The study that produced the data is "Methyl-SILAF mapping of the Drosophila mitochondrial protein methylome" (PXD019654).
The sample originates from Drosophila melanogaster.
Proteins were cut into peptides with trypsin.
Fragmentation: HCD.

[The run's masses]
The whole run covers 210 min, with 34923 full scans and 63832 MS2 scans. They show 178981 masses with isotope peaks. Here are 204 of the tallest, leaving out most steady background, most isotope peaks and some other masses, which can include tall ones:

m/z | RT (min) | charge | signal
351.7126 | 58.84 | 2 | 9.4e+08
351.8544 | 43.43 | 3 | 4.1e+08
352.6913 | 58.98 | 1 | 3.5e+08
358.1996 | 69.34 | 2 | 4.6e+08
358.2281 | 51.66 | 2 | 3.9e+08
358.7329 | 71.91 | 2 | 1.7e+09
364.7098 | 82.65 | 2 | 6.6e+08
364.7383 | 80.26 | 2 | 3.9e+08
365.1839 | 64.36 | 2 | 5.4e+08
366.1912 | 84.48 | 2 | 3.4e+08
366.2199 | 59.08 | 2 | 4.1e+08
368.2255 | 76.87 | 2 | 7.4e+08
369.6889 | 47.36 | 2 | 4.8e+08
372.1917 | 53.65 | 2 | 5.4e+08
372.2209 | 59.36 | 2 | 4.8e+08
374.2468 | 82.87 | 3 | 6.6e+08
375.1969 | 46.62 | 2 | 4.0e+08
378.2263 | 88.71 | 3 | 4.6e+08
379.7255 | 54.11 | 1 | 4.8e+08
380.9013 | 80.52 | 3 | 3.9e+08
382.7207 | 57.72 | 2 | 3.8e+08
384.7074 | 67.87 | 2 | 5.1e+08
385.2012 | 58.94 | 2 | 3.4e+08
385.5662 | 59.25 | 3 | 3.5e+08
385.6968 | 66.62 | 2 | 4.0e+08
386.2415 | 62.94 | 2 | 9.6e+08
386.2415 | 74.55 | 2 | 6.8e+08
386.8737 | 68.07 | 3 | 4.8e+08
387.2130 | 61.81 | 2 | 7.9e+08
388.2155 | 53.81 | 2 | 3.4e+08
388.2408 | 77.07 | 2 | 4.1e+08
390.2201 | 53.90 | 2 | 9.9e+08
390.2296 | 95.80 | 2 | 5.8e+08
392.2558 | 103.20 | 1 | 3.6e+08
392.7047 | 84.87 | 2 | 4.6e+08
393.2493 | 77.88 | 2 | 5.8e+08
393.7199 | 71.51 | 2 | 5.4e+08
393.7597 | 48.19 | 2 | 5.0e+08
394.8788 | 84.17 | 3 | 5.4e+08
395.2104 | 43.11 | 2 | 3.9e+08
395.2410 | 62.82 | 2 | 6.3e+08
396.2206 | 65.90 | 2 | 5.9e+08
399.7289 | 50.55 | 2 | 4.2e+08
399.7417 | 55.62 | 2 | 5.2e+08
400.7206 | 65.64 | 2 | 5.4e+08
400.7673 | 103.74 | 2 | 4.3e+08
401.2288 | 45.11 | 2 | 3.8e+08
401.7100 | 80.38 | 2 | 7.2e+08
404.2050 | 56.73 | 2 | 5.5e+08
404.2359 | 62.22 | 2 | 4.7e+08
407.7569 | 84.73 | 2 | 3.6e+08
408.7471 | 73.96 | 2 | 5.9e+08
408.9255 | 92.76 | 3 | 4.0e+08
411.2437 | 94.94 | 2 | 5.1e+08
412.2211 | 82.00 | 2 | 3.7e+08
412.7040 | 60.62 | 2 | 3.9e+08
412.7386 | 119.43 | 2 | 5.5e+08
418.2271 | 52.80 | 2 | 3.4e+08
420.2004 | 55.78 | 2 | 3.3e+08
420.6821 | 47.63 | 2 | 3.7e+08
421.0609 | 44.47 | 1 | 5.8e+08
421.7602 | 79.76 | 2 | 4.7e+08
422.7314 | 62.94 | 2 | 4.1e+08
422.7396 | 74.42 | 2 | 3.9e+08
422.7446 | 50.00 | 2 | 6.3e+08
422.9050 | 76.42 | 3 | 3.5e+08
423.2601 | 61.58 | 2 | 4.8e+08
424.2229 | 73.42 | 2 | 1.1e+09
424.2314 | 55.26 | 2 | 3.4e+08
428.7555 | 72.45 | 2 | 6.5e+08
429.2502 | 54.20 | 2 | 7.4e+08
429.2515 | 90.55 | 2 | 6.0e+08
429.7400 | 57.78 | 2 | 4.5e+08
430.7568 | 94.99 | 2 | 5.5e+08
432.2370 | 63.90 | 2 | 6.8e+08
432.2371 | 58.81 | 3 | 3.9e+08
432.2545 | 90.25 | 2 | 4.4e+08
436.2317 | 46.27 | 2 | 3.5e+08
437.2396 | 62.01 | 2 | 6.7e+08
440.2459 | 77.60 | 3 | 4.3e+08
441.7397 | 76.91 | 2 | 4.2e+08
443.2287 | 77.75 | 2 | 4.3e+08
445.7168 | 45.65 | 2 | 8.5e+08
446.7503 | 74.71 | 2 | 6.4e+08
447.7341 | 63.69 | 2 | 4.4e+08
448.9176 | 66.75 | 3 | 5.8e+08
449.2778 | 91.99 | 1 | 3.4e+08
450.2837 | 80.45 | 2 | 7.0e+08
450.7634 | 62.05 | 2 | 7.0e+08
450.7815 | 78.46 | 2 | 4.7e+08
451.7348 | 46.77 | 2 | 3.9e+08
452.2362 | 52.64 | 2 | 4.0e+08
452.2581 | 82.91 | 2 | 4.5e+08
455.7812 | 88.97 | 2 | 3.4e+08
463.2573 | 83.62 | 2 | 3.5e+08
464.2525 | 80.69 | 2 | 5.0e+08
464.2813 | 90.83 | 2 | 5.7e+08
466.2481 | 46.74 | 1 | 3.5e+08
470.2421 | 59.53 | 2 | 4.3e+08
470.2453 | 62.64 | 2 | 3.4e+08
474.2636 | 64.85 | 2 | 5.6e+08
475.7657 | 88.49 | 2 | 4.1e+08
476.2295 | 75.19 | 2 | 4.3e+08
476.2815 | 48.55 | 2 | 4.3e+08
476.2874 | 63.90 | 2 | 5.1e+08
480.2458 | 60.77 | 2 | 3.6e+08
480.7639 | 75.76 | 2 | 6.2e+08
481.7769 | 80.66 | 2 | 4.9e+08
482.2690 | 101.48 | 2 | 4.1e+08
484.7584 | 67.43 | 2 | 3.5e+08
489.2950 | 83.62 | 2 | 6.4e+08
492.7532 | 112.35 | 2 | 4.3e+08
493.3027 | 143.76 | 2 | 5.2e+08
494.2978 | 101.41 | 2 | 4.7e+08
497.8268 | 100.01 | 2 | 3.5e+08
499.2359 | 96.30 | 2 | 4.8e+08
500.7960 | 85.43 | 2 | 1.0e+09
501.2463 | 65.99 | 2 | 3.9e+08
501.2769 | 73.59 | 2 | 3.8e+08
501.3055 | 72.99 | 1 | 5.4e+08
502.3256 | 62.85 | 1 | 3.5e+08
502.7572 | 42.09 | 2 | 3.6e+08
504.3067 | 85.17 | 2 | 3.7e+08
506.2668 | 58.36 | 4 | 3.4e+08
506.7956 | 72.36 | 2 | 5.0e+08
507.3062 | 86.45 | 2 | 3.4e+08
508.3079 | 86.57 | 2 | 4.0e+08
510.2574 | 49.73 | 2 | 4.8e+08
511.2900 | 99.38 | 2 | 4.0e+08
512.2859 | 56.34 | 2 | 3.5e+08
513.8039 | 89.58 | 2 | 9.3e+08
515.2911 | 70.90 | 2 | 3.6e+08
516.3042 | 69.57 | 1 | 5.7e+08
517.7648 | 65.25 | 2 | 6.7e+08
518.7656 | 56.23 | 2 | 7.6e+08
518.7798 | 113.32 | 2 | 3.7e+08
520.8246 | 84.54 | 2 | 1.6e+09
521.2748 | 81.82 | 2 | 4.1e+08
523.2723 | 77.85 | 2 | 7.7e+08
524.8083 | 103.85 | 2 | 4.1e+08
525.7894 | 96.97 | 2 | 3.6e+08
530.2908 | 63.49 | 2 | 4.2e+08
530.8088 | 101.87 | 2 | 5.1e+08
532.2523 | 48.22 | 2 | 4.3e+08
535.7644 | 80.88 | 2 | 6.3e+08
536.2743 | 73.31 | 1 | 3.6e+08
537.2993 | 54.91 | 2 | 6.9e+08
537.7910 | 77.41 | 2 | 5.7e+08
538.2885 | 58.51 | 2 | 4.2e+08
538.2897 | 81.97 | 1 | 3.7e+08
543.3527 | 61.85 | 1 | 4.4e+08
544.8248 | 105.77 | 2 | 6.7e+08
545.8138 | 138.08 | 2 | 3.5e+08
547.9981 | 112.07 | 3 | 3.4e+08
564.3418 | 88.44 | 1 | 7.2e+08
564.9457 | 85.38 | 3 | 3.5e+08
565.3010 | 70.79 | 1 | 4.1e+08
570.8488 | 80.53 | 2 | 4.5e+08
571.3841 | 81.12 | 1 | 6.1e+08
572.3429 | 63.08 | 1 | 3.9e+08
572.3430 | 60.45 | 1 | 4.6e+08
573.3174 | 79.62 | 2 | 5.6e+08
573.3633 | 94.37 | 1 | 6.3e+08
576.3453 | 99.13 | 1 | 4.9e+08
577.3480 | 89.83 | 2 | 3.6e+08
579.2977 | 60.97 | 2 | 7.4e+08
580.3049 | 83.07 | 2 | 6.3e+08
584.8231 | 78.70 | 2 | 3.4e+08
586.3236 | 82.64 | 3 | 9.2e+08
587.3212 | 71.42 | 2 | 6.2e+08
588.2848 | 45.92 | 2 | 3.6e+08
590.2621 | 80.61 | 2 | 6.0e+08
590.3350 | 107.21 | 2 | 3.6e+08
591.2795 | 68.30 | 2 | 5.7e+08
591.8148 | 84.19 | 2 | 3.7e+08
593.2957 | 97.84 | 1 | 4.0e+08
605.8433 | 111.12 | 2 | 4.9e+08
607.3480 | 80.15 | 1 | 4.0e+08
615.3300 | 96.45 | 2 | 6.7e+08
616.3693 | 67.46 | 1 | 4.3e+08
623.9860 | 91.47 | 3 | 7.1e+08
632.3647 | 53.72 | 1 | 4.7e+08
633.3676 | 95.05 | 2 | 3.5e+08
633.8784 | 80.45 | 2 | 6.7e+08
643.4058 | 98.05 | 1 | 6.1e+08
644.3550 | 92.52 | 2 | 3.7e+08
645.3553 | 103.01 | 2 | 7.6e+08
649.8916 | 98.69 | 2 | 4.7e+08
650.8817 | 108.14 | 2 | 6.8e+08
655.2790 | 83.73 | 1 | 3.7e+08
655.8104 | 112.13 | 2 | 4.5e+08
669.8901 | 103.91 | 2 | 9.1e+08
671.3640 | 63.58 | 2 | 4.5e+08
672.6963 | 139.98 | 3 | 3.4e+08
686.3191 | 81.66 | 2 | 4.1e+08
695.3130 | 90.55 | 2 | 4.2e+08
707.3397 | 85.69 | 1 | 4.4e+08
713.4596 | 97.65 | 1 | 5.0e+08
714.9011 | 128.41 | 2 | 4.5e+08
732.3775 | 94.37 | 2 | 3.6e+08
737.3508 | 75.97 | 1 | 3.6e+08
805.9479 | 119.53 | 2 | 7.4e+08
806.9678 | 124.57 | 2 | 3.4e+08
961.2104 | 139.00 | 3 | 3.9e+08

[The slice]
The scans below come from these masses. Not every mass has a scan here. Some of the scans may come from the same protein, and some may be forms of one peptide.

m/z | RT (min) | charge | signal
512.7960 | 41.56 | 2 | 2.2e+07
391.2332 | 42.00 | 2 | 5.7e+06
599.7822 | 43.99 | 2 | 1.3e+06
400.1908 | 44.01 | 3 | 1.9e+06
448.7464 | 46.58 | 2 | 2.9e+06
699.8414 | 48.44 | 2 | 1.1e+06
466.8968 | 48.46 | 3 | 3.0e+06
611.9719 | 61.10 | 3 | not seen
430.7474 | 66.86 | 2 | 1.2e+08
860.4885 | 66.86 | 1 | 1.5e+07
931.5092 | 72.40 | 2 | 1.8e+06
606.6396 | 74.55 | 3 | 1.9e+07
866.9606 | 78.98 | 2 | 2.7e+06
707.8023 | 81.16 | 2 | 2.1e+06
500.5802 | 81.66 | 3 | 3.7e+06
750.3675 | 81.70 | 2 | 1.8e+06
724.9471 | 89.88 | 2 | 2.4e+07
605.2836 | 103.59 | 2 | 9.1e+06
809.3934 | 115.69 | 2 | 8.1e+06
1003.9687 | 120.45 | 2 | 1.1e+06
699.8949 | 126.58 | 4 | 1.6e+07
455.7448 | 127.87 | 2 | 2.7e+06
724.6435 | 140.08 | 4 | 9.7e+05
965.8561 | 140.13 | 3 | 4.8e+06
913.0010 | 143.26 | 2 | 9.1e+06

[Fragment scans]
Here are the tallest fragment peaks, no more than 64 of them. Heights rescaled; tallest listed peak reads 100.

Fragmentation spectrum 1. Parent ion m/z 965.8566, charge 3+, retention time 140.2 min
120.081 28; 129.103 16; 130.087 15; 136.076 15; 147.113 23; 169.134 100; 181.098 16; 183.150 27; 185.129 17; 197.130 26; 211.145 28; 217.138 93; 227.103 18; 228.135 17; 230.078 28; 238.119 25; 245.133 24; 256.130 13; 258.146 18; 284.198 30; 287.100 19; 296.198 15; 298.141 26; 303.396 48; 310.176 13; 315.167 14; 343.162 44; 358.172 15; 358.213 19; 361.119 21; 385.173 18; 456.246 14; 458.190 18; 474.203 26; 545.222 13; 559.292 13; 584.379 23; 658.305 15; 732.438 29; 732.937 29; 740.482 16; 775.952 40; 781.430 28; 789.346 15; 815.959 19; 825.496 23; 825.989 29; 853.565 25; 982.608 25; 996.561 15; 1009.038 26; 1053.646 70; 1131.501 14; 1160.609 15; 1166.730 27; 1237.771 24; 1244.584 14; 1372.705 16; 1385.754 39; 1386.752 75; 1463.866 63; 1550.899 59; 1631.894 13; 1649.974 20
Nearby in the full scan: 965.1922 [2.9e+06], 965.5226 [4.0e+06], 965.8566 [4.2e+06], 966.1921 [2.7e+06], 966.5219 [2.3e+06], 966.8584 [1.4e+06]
Assignment: LMGGDLDSLDNLVSPEAIAELRPVIQK as its M+2 isotope
Reliability: very strong, 99%
Annotated peaks: [(129.103, "y1-H2O"), (130.087, "y1-NH3"), (147.113, "y1"), (169.134, "internal PV-CO"), (185.129, "internal AI"), (197.130, "internal PV"), (217.138, "a2"), (227.103, "internal PE"), (228.135, "internal NL"), (230.078, "internal DN"), (245.133, "b2"), (258.146, "y2-NH3"), (298.141, "internal PEA"), (343.162, "internal LDN"), (361.119, "internal MGGD"), (385.173, "internal SPEA"), (456.246, "internal LDNL"), (474.203, "b5"), (584.379, "y5"), (732.438, "y13^2"), (732.937, "y13^2 M+1"), (740.482, "y6"), (775.952, "y14^2"), (789.346, "b8"), (853.565, "y7"), (982.608, "y8"), (996.561, "y18^2"), (1053.646, "y9"), (1131.501, "b11"), (1166.730, "y10"), (1237.771, "y11"), (1244.584, "b12"), (1463.866, "y13"), (1550.899, "y14"), (1649.974, "y15")]

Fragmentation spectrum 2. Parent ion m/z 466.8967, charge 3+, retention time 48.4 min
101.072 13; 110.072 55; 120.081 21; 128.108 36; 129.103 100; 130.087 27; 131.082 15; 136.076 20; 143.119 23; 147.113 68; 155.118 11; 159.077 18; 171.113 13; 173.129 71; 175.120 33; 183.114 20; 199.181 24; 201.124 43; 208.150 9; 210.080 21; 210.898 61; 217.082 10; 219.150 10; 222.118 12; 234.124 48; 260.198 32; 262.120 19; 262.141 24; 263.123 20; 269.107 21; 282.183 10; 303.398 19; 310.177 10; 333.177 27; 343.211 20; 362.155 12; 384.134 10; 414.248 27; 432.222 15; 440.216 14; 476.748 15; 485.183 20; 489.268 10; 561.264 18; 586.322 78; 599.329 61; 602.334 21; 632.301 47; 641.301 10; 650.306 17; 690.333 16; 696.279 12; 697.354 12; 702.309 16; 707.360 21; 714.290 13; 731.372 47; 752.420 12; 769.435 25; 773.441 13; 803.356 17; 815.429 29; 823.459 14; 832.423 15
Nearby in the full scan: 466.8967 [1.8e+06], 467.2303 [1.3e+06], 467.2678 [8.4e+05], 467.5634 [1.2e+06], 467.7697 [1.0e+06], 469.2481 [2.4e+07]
Assignment: VTDMHTQPGVADK
Reliability: very strong, 99%
Annotated peaks: [(101.072, "Imm-Q"), (110.072, "Imm-H"), (129.103, "y1-H2O"), (130.087, "y1-NH3"), (147.113, "y1"), (173.129, "a2"), (183.114, "b2-H2O"), (201.124, "b2"), (262.141, "y2"), (333.177, "y3"), (384.134, "internal DMH"), (440.216, "internal PGVAD"), (476.748, "y9^2"), (485.183, "internal TDMH"), (489.268, "y5"), (586.322, "y6"), (641.301, "y12-H2O^2"), (650.306, "y12^2"), (697.354, "y7-NH3"), (815.429, "y8")]

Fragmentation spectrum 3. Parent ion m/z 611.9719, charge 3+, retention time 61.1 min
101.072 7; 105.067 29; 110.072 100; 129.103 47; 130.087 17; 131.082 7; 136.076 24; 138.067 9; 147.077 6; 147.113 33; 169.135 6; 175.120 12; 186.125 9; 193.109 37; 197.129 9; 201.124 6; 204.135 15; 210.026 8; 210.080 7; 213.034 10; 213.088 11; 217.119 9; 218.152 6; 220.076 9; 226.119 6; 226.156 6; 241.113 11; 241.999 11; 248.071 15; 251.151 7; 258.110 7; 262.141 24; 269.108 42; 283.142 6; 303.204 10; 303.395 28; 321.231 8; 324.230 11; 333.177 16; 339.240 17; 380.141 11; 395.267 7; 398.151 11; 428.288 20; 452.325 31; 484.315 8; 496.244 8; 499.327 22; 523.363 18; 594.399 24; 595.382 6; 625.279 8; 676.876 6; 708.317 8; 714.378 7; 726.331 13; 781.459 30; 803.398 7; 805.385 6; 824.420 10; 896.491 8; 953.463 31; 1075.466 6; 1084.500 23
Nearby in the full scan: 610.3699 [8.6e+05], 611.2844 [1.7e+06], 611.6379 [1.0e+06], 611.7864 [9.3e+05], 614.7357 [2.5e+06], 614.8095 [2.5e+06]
Assignment: SC(cam)TAEIM(ox)KDPGQPVVGK as its M+1 isotope
Reliability: strong, 90%
Annotated peaks: [(101.072, "Imm-Q"), (129.103, "y1-H2O"), (130.087, "y1-NH3"), (147.113, "y1"), (186.125, "y2-H2O"), (204.135, "y2"), (220.076, "a2"), (248.071, "b2"), (303.204, "y3"), (499.327, "y5"), (781.459, "y8"), (896.491, "y9")]

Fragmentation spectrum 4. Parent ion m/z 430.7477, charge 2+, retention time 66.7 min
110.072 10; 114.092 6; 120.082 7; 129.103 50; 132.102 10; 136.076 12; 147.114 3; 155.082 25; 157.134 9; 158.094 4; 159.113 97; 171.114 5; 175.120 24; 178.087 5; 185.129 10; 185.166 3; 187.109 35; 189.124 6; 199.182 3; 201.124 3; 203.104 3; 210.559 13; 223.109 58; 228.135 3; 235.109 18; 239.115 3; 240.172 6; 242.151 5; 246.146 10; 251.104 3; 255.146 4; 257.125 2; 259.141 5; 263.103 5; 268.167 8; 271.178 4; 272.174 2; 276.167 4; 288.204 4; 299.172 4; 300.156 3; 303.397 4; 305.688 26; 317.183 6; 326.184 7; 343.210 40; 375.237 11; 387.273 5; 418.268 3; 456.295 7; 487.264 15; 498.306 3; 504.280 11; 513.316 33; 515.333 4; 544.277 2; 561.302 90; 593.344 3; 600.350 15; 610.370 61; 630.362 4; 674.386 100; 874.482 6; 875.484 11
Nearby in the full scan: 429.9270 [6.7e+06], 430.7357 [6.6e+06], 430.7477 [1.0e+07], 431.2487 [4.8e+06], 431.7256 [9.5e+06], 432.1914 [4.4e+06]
Assignment: SVIGEVTR
Reliability: very strong, 99%
Annotated peaks: [(158.094, "y1-NH3"), (159.113, "a2"), (175.120, "y1"), (187.109, "b2"), (259.141, "y2-NH3"), (276.167, "y2"), (300.156, "internal IGE"), (375.237, "y3"), (504.280, "y4"), (544.277, "y5-NH3"), (561.302, "y5"), (674.386, "y6")]

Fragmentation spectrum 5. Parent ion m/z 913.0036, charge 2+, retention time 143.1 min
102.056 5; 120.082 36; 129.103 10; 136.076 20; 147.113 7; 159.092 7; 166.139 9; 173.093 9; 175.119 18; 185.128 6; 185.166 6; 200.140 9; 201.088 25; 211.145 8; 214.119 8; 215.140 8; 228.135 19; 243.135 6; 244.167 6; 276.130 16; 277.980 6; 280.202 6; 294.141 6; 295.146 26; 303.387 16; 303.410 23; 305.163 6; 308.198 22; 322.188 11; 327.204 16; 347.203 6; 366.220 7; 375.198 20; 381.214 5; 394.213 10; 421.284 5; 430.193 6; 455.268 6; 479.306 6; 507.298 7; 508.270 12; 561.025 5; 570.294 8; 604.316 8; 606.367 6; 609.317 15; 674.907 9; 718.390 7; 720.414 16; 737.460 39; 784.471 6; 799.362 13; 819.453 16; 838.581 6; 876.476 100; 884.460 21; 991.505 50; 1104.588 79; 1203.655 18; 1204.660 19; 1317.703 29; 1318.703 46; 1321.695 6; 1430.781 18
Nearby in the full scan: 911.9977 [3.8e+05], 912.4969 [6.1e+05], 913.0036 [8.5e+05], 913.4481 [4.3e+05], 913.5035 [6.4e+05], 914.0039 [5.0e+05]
Assignment: none found

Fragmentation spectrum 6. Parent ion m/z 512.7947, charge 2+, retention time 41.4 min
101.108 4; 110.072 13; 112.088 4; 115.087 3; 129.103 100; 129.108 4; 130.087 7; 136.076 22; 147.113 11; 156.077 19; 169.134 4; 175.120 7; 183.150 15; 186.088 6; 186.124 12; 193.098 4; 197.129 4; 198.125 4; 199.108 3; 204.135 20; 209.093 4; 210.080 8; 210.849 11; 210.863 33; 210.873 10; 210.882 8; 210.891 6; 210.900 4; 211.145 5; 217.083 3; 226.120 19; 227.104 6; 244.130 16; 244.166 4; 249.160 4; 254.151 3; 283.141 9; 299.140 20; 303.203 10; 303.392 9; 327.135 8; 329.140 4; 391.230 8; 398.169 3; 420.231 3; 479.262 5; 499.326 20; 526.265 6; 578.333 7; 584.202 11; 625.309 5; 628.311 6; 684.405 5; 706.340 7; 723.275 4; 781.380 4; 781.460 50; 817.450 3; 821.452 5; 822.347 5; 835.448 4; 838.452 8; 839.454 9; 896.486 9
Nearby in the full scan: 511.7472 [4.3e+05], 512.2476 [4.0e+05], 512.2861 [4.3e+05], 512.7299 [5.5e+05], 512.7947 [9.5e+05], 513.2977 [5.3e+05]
Assignment: KDPGQPVVGK
Reliability: very strong, 99%
Annotated peaks: [(101.108, "a1"), (129.103, "y1-H2O"), (130.087, "y1-NH3"), (147.113, "y1"), (186.124, "y2-H2O"), (204.135, "y2"), (226.120, "b2-H2O"), (227.104, "b2-NH3"), (244.130, "b2"), (283.141, "internal PGQ"), (303.203, "y3"), (391.230, "y8^2"), (398.169, "internal DPGQ"), (479.262, "internal PGQPV"), (499.326, "y5"), (526.265, "b5"), (578.333, "internal PGQPVV"), (684.405, "y7"), (781.460, "y8"), (821.452, "b8"), (896.486, "y9")]

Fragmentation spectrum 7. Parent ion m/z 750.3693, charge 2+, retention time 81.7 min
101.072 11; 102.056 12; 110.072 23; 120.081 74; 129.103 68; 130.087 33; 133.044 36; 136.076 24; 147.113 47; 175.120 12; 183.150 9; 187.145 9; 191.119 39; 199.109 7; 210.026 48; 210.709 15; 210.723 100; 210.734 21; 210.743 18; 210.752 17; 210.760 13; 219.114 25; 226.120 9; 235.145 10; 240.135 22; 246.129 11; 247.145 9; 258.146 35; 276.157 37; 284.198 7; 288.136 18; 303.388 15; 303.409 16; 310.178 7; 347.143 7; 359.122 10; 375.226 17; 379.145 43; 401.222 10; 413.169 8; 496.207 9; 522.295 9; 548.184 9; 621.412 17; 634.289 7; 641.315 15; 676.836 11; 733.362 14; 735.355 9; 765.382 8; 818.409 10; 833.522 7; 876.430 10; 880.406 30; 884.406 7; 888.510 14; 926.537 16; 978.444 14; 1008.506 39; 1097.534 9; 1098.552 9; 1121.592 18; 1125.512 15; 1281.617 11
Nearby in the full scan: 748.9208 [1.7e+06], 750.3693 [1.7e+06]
Assignment: FAC(cam)LKDNEFVEK
Reliability: very strong, 99%
Annotated peaks: [(102.056, "Imm-E"), (120.081, "Imm-F"), (129.103, "y1-H2O"), (130.087, "y1-NH3"), (133.044, "Imm-C(cam)"), (147.113, "y1"), (191.119, "a2"), (219.114, "b2"), (247.145, "internal FV"), (258.146, "y2-H2O"), (276.157, "y2"), (359.122, "internal DNE"), (375.226, "y3"), (379.145, "b3"), (522.295, "y4"), (641.315, "y10^2"), (676.836, "y11^2"), (735.355, "b6"), (765.382, "y6"), (880.406, "y7"), (978.444, "b8"), (1008.506, "y8"), (1121.592, "y9"), (1125.512, "b9"), (1281.617, "y10")]

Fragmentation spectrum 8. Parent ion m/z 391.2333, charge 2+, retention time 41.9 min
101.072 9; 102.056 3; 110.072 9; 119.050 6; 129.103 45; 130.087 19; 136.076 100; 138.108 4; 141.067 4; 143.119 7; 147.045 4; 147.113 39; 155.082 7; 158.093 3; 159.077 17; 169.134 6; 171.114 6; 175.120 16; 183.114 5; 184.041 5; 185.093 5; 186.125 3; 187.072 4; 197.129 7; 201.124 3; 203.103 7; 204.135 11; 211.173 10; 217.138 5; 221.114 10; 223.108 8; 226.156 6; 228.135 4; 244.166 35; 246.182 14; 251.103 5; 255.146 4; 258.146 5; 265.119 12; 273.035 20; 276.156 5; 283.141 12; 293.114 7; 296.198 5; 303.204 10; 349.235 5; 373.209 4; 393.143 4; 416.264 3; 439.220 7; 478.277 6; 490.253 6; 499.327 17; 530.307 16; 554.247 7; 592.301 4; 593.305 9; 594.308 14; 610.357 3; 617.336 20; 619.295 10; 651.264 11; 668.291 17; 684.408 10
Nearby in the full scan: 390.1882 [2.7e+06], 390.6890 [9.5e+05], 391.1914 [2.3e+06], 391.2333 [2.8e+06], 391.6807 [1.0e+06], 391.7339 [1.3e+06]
Relative to scan 6, this peptide measures about 243.12 Da lighter. The peaks in common include scan 6's y1, y2, y3, y5 and y7. Shifted by that mass: scan 6's b5 to 283.141 (b3 here).
Assignment: PGQPVVGK
Reliability: very strong, 99%
Annotated peaks: [(101.072, "Imm-Q"), (129.103, "y1-H2O"), (130.087, "y1-NH3"), (147.113, "y1"), (155.082, "b2"), (186.125, "y2-H2O"), (204.135, "y2"), (255.146, "a3"), (283.141, "b3"), (296.198, "internal PVV"), (303.204, "y3"), (499.327, "y5"), (610.357, "y6-NH3"), (684.408, "y7")]

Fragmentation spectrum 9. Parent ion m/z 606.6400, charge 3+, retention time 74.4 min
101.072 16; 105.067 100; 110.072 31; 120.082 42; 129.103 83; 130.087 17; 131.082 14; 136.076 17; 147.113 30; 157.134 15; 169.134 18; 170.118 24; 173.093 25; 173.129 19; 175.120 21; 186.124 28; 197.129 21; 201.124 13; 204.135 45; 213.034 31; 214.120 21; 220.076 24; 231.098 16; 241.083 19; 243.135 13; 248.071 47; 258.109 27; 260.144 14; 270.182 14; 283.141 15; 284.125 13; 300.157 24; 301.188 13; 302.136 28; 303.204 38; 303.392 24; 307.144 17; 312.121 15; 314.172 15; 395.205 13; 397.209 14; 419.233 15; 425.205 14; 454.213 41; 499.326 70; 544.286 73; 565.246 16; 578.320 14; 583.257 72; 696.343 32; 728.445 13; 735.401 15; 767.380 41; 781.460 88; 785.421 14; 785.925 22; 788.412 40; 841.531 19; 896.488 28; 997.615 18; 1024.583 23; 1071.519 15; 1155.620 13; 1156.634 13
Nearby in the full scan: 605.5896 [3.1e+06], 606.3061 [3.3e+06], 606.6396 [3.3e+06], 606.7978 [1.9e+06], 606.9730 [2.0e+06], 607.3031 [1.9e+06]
Assignment: SC(cam)TAEIMKDPGQPVVGK as its M+1 isotope
Reliability: very strong, 99%
Annotated peaks: [(101.072, "Imm-Q"), (129.103, "y1-H2O"), (130.087, "y1-NH3"), (147.113, "y1"), (186.124, "y2-H2O"), (204.135, "y2"), (220.076, "a2"), (248.071, "b2"), (283.141, "internal PGQ"), (284.125, "internal TAE-H2O"), (302.136, "internal TAE"), (303.204, "y3"), (314.172, "internal AEI"), (499.326, "y5"), (578.320, "y11^2"), (781.460, "y8"), (785.421, "y15^2"), (785.925, "y15^2 M+1"), (896.488, "y9"), (1024.583, "y10"), (1155.620, "y11"), (1156.634, "y11 M+1")]

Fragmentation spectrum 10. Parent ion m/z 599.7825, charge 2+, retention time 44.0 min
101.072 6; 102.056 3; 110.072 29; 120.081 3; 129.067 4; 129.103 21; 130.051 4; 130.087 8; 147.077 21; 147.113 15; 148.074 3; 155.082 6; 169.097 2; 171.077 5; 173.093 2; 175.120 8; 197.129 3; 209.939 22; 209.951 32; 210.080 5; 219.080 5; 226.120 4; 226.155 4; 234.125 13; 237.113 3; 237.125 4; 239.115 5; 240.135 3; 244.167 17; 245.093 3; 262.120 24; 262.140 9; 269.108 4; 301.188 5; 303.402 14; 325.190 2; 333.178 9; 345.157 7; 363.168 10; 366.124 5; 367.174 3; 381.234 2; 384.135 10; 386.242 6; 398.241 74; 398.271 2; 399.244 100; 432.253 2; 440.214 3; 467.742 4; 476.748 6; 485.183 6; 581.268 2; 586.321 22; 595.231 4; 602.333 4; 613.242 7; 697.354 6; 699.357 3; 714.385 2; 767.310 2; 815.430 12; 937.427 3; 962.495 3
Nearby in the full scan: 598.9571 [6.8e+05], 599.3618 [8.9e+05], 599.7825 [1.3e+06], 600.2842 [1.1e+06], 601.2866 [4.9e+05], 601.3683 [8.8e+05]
Against scan 2, the neutral mass is about 200.12 Da lighter. The peaks in common include scan 2's y1, y2, y3, y6, y8 and y9^2.
Assignment: DMHTQPGVADK
Reliability: very strong, 99%
Annotated peaks: [(101.072, "Imm-Q"), (110.072, "Imm-H"), (129.103, "y1-H2O"), (130.087, "y1-NH3"), (147.113, "y1"), (219.080, "a2"), (262.140, "y2"), (325.190, "internal PGVA"), (333.178, "y3"), (366.124, "b3-H2O"), (367.174, "internal HTQ"), (384.135, "b3"), (440.214, "internal PGVAD"), (467.742, "y9-H2O^2"), (476.748, "y9^2"), (485.183, "b4"), (586.321, "y6"), (595.231, "b5-H2O"), (613.242, "b5"), (697.354, "y7-NH3"), (714.385, "y7"), (767.310, "b7"), (815.430, "y8"), (937.427, "b9")]

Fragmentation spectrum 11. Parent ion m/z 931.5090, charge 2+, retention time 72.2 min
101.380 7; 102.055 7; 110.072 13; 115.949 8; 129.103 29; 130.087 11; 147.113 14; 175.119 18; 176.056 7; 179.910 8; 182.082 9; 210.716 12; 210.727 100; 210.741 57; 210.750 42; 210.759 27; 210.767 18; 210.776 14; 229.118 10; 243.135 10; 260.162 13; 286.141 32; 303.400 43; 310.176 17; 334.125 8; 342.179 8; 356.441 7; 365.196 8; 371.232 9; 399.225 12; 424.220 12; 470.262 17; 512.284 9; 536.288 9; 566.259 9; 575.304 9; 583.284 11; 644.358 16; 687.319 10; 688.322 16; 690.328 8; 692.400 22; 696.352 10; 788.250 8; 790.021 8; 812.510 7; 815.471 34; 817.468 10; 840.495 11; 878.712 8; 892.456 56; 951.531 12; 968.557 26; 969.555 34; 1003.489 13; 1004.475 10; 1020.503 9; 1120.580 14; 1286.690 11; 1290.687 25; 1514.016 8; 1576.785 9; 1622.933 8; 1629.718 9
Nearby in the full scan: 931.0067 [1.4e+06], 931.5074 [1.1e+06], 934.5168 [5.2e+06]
Assignment: KTVNQGIVQPGSNLNYK as its M+2 isotope
Reliability: strong, 90%
Annotated peaks: [(129.103, "y1-H2O"), (130.087, "y1-NH3"), (147.113, "y1"), (310.176, "y2"), (424.220, "y3"), (840.495, "b8"), (892.456, "y8"), (951.531, "b9-NH3"), (968.557, "b9"), (969.555, "b9 M+1"), (1003.489, "y9-NH3"), (1020.503, "y9")]

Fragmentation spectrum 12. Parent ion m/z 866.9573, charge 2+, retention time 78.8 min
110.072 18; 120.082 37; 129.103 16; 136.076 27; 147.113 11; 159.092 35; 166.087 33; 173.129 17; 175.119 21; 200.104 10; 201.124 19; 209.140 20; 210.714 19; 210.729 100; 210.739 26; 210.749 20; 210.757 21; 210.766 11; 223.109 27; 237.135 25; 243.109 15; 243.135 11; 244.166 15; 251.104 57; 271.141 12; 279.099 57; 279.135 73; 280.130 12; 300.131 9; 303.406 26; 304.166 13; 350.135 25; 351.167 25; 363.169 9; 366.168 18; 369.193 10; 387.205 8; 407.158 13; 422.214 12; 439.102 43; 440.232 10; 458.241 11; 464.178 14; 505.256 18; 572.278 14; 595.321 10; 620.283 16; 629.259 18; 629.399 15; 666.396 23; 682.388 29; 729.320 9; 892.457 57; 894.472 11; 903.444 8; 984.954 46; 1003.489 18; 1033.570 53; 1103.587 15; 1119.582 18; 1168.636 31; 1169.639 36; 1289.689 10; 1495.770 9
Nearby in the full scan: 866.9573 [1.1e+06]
Assignment: TVNQGIVQPGSNLNYK as its M+1 isotope
Reliability: moderate, 75%
Also possible: other, very weak, 25%
Annotated peaks: [(129.103, "y1-H2O"), (136.076, "Imm-Y"), (147.113, "y1"), (173.129, "a2"), (201.124, "b2"), (595.321, "b6-H2O"), (892.457, "y8"), (1003.489, "y9-NH3"), (1119.582, "y10"), (1289.689, "y12")]

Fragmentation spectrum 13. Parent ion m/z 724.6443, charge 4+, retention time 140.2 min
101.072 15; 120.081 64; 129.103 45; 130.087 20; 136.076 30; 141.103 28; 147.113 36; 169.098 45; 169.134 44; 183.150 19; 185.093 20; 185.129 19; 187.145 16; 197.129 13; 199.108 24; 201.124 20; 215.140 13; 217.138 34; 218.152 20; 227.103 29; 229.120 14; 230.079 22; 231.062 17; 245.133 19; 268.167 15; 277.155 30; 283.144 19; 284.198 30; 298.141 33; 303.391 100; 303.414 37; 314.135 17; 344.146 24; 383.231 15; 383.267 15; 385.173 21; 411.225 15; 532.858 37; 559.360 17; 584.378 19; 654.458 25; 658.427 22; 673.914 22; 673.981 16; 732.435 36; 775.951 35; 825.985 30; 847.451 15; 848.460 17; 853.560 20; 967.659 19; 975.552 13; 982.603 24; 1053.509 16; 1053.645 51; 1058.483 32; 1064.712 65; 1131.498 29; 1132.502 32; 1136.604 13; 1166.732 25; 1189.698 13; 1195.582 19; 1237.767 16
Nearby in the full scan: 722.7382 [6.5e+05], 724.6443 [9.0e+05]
Assignment: LMGGDLDSLDNLVSPEAIAELRPVIQK as its M+2 isotope
Reliability: strong, 90%
Annotated peaks: [(101.072, "Imm-Q"), (129.103, "y1-H2O"), (130.087, "y1-NH3"), (147.113, "y1"), (217.138, "a2"), (230.079, "internal GGD"), (245.133, "b2"), (298.141, "internal PEA"), (314.135, "internal SPE"), (344.146, "internal DLD"), (385.173, "internal SPEA"), (411.225, "internal PEAI"), (584.378, "y5"), (732.435, "y13^2"), (775.951, "y14^2"), (853.560, "y7"), (982.603, "y8"), (1053.645, "y9"), (1131.498, "b11"), (1132.502, "b11 M+1"), (1166.732, "y10"), (1237.767, "y11")]

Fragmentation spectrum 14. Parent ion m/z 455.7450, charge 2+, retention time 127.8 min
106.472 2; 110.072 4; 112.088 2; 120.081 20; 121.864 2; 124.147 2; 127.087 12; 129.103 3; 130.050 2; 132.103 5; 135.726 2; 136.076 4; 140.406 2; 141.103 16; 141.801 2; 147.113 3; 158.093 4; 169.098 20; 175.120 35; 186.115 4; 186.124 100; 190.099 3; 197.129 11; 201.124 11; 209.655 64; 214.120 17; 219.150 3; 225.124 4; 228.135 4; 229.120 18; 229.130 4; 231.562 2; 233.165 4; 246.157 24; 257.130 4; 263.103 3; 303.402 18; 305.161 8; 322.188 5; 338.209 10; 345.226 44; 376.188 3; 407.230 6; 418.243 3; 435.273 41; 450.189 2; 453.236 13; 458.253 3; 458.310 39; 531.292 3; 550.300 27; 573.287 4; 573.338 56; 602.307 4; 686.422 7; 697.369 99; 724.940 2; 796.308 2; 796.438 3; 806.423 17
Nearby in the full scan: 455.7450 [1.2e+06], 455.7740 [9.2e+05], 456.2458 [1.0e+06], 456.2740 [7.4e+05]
Assignment: NVFDIFR
Reliability: very strong, 99%
Annotated peaks: [(112.088, "Imm-R-NH3"), (120.081, "Imm-F"), (158.093, "y1-NH3"), (175.120, "y1"), (186.124, "a2"), (201.124, "internal DI-CO"), (214.120, "b2"), (229.120, "internal DI"), (263.103, "internal FD"), (305.161, "y2-NH3"), (322.188, "y2"), (376.188, "internal FDI"), (418.243, "y3-NH3"), (435.273, "y3"), (550.300, "y4"), (697.369, "y5"), (796.438, "y6")]

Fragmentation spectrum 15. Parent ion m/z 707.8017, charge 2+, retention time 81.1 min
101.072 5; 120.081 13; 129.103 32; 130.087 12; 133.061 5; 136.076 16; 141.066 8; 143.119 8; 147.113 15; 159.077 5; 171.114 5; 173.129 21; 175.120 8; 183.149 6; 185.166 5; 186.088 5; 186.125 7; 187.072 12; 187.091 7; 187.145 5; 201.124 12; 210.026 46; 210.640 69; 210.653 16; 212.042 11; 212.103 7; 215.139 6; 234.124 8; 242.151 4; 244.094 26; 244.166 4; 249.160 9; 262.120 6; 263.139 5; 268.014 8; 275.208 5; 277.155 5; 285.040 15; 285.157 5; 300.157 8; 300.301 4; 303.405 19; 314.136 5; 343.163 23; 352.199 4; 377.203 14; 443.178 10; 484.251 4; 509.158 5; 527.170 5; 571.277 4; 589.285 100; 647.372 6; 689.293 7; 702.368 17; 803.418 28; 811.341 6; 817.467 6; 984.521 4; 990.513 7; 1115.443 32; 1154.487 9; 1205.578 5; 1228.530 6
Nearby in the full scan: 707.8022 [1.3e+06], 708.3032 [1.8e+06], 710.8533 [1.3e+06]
Assignment: unidentified

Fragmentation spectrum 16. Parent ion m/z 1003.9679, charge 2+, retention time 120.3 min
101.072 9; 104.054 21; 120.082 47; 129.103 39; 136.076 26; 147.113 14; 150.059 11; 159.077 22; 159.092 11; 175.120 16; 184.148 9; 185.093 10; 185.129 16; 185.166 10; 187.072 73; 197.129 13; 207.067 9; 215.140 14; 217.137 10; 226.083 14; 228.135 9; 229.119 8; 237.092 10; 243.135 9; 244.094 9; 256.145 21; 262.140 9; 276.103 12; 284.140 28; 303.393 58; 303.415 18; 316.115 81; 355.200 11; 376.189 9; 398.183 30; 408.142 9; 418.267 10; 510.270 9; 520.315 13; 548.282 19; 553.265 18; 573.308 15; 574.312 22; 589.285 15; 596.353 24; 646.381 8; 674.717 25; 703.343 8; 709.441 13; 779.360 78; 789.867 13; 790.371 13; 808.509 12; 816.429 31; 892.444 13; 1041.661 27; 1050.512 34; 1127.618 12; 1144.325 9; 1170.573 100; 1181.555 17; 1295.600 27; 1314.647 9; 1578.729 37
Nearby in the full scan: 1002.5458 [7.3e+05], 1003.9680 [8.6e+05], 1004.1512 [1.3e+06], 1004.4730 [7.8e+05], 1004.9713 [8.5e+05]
Assignment: GEEIPWNMGTLPEYQDK
Reliability: very strong, 99%
Annotated peaks: [(101.072, "Imm-Q"), (104.054, "Imm-M"), (129.103, "y1-H2O"), (136.076, "Imm-Y"), (147.113, "y1"), (159.077, "a2"), (159.092, "Imm-W"), (187.072, "b2"), (262.140, "y2"), (316.115, "b3"), (398.183, "internal PWN"), (553.265, "y4"), (779.360, "y6"), (789.867, "y13^2"), (790.371, "y13^2 M+1"), (892.444, "y7"), (1050.512, "y9"), (1181.555, "y10"), (1295.600, "y11"), (1578.729, "y13")]

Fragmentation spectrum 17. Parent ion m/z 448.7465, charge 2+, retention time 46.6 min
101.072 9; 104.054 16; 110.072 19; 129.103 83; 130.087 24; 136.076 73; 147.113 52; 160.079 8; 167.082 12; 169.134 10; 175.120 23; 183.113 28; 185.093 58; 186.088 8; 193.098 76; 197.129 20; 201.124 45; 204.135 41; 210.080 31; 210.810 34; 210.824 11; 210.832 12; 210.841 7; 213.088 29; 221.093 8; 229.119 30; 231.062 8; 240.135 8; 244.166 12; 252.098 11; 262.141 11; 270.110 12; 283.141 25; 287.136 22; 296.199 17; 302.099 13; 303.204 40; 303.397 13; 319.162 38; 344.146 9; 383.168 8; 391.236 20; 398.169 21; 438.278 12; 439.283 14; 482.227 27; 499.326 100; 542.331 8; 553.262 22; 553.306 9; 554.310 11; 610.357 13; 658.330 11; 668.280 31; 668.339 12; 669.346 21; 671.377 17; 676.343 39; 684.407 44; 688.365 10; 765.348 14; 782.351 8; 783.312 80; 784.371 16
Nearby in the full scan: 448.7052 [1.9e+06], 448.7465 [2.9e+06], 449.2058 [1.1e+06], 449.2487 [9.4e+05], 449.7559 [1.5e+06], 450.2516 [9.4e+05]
Against scan 8, the neutral mass is about 115.03 Da heavier. Recurring here: that scan's y1, y2, y3, y5 and y7. Shifted by that mass: that scan's b2 to 270.110 (b3 here), b3 to 398.169 (b4 here).
Assignment: DPGQPVVGK
Reliability: very strong, 99%
Annotated peaks: [(101.072, "Imm-Q"), (129.103, "y1-H2O"), (130.087, "y1-NH3"), (147.113, "y1"), (185.093, "a2"), (204.135, "y2"), (213.088, "b2"), (252.098, "b3-H2O"), (270.110, "b3"), (283.141, "internal PGQ"), (296.199, "internal PVV"), (303.204, "y3"), (391.236, "y8^2"), (398.169, "b4"), (499.326, "y5"), (610.357, "y6-NH3"), (684.407, "y7")]
Likely also present: IDDAYGDK (2+), giving b2 229.119, y2 262.141, y3 319.162, b3 344.146, y4 482.227, y5 553.262

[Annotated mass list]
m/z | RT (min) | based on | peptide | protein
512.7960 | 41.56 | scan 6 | KDPGQPVVGK | Sply
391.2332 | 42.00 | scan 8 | PGQPVVGK | Sply
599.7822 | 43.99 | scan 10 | DMHTQPGVADK | Sply
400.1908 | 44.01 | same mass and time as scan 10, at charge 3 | DMHTQPGVADK | Sply
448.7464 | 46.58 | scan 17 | DPGQPVVGK | Sply
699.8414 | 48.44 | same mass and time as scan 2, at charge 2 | VTDMHTQPGVADK | Sply
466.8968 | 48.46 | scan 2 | VTDMHTQPGVADK | Sply
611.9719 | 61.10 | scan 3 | SC(cam)TAEIM(ox)KDPGQPVVGK as its M+1 isotope | Sply
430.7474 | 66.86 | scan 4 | SVIGEVTR | Sply
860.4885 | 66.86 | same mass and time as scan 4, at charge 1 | SVIGEVTR | Sply
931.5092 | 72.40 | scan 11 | KTVNQGIVQPGSNLNYK as its M+2 isotope | IP05433p (Q9W114)
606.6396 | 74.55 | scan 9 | SC(cam)TAEIMKDPGQPVVGK as its M+1 isotope | Sply
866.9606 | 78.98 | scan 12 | TVNQGIVQPGSNLNYK as its M+1 isotope (uncertain) | IP05433p (Q9W114), if the peptide is right
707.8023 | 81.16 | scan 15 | not assigned | -
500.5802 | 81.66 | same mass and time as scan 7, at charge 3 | FAC(cam)LKDNEFVEK | IP05433p (Q9W114)
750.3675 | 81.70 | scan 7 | FAC(cam)LKDNEFVEK | IP05433p (Q9W114)
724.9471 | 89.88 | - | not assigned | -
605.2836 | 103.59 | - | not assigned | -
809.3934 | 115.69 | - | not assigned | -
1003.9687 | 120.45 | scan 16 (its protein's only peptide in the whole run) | GEEIPWNMGTLPEYQDK | DmP29 (rests on one peptide)
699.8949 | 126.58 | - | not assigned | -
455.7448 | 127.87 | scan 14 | NVFDIFR | Sply
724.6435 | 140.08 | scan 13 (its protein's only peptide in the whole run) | LMGGDLDSLDNLVSPEAIAELRPVIQK as its M+2 isotope | DmP29 (rests on one peptide)
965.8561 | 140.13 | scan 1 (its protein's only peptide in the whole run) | LMGGDLDSLDNLVSPEAIAELRPVIQK as its M+2 isotope | DmP29 (rests on one peptide)
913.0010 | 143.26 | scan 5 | not assigned | -

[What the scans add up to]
- Scans 1, 13 and 16: 2 peptides of LD24657p (DmP29, Q9W0X3). These scans cover residues 124-150 and 209-225 of its 263 residues.
- Scans 2, 3, 4, 6, 8, 9, 10, 14 and 17: 8 peptides of Sphingosine-1-phosphate lyase (Sply, Q9V7Y2). These scans cover residues 445-451, 476-488, 495-511 and 525-532 of its 545 residues.
- Scans 7 and 11: 2 peptides of IP05433p (Dmel\CG12848, Q9W114). These scans cover residues 55-66 and 91-107 of its 120 residues. Scan 12 may belong here too.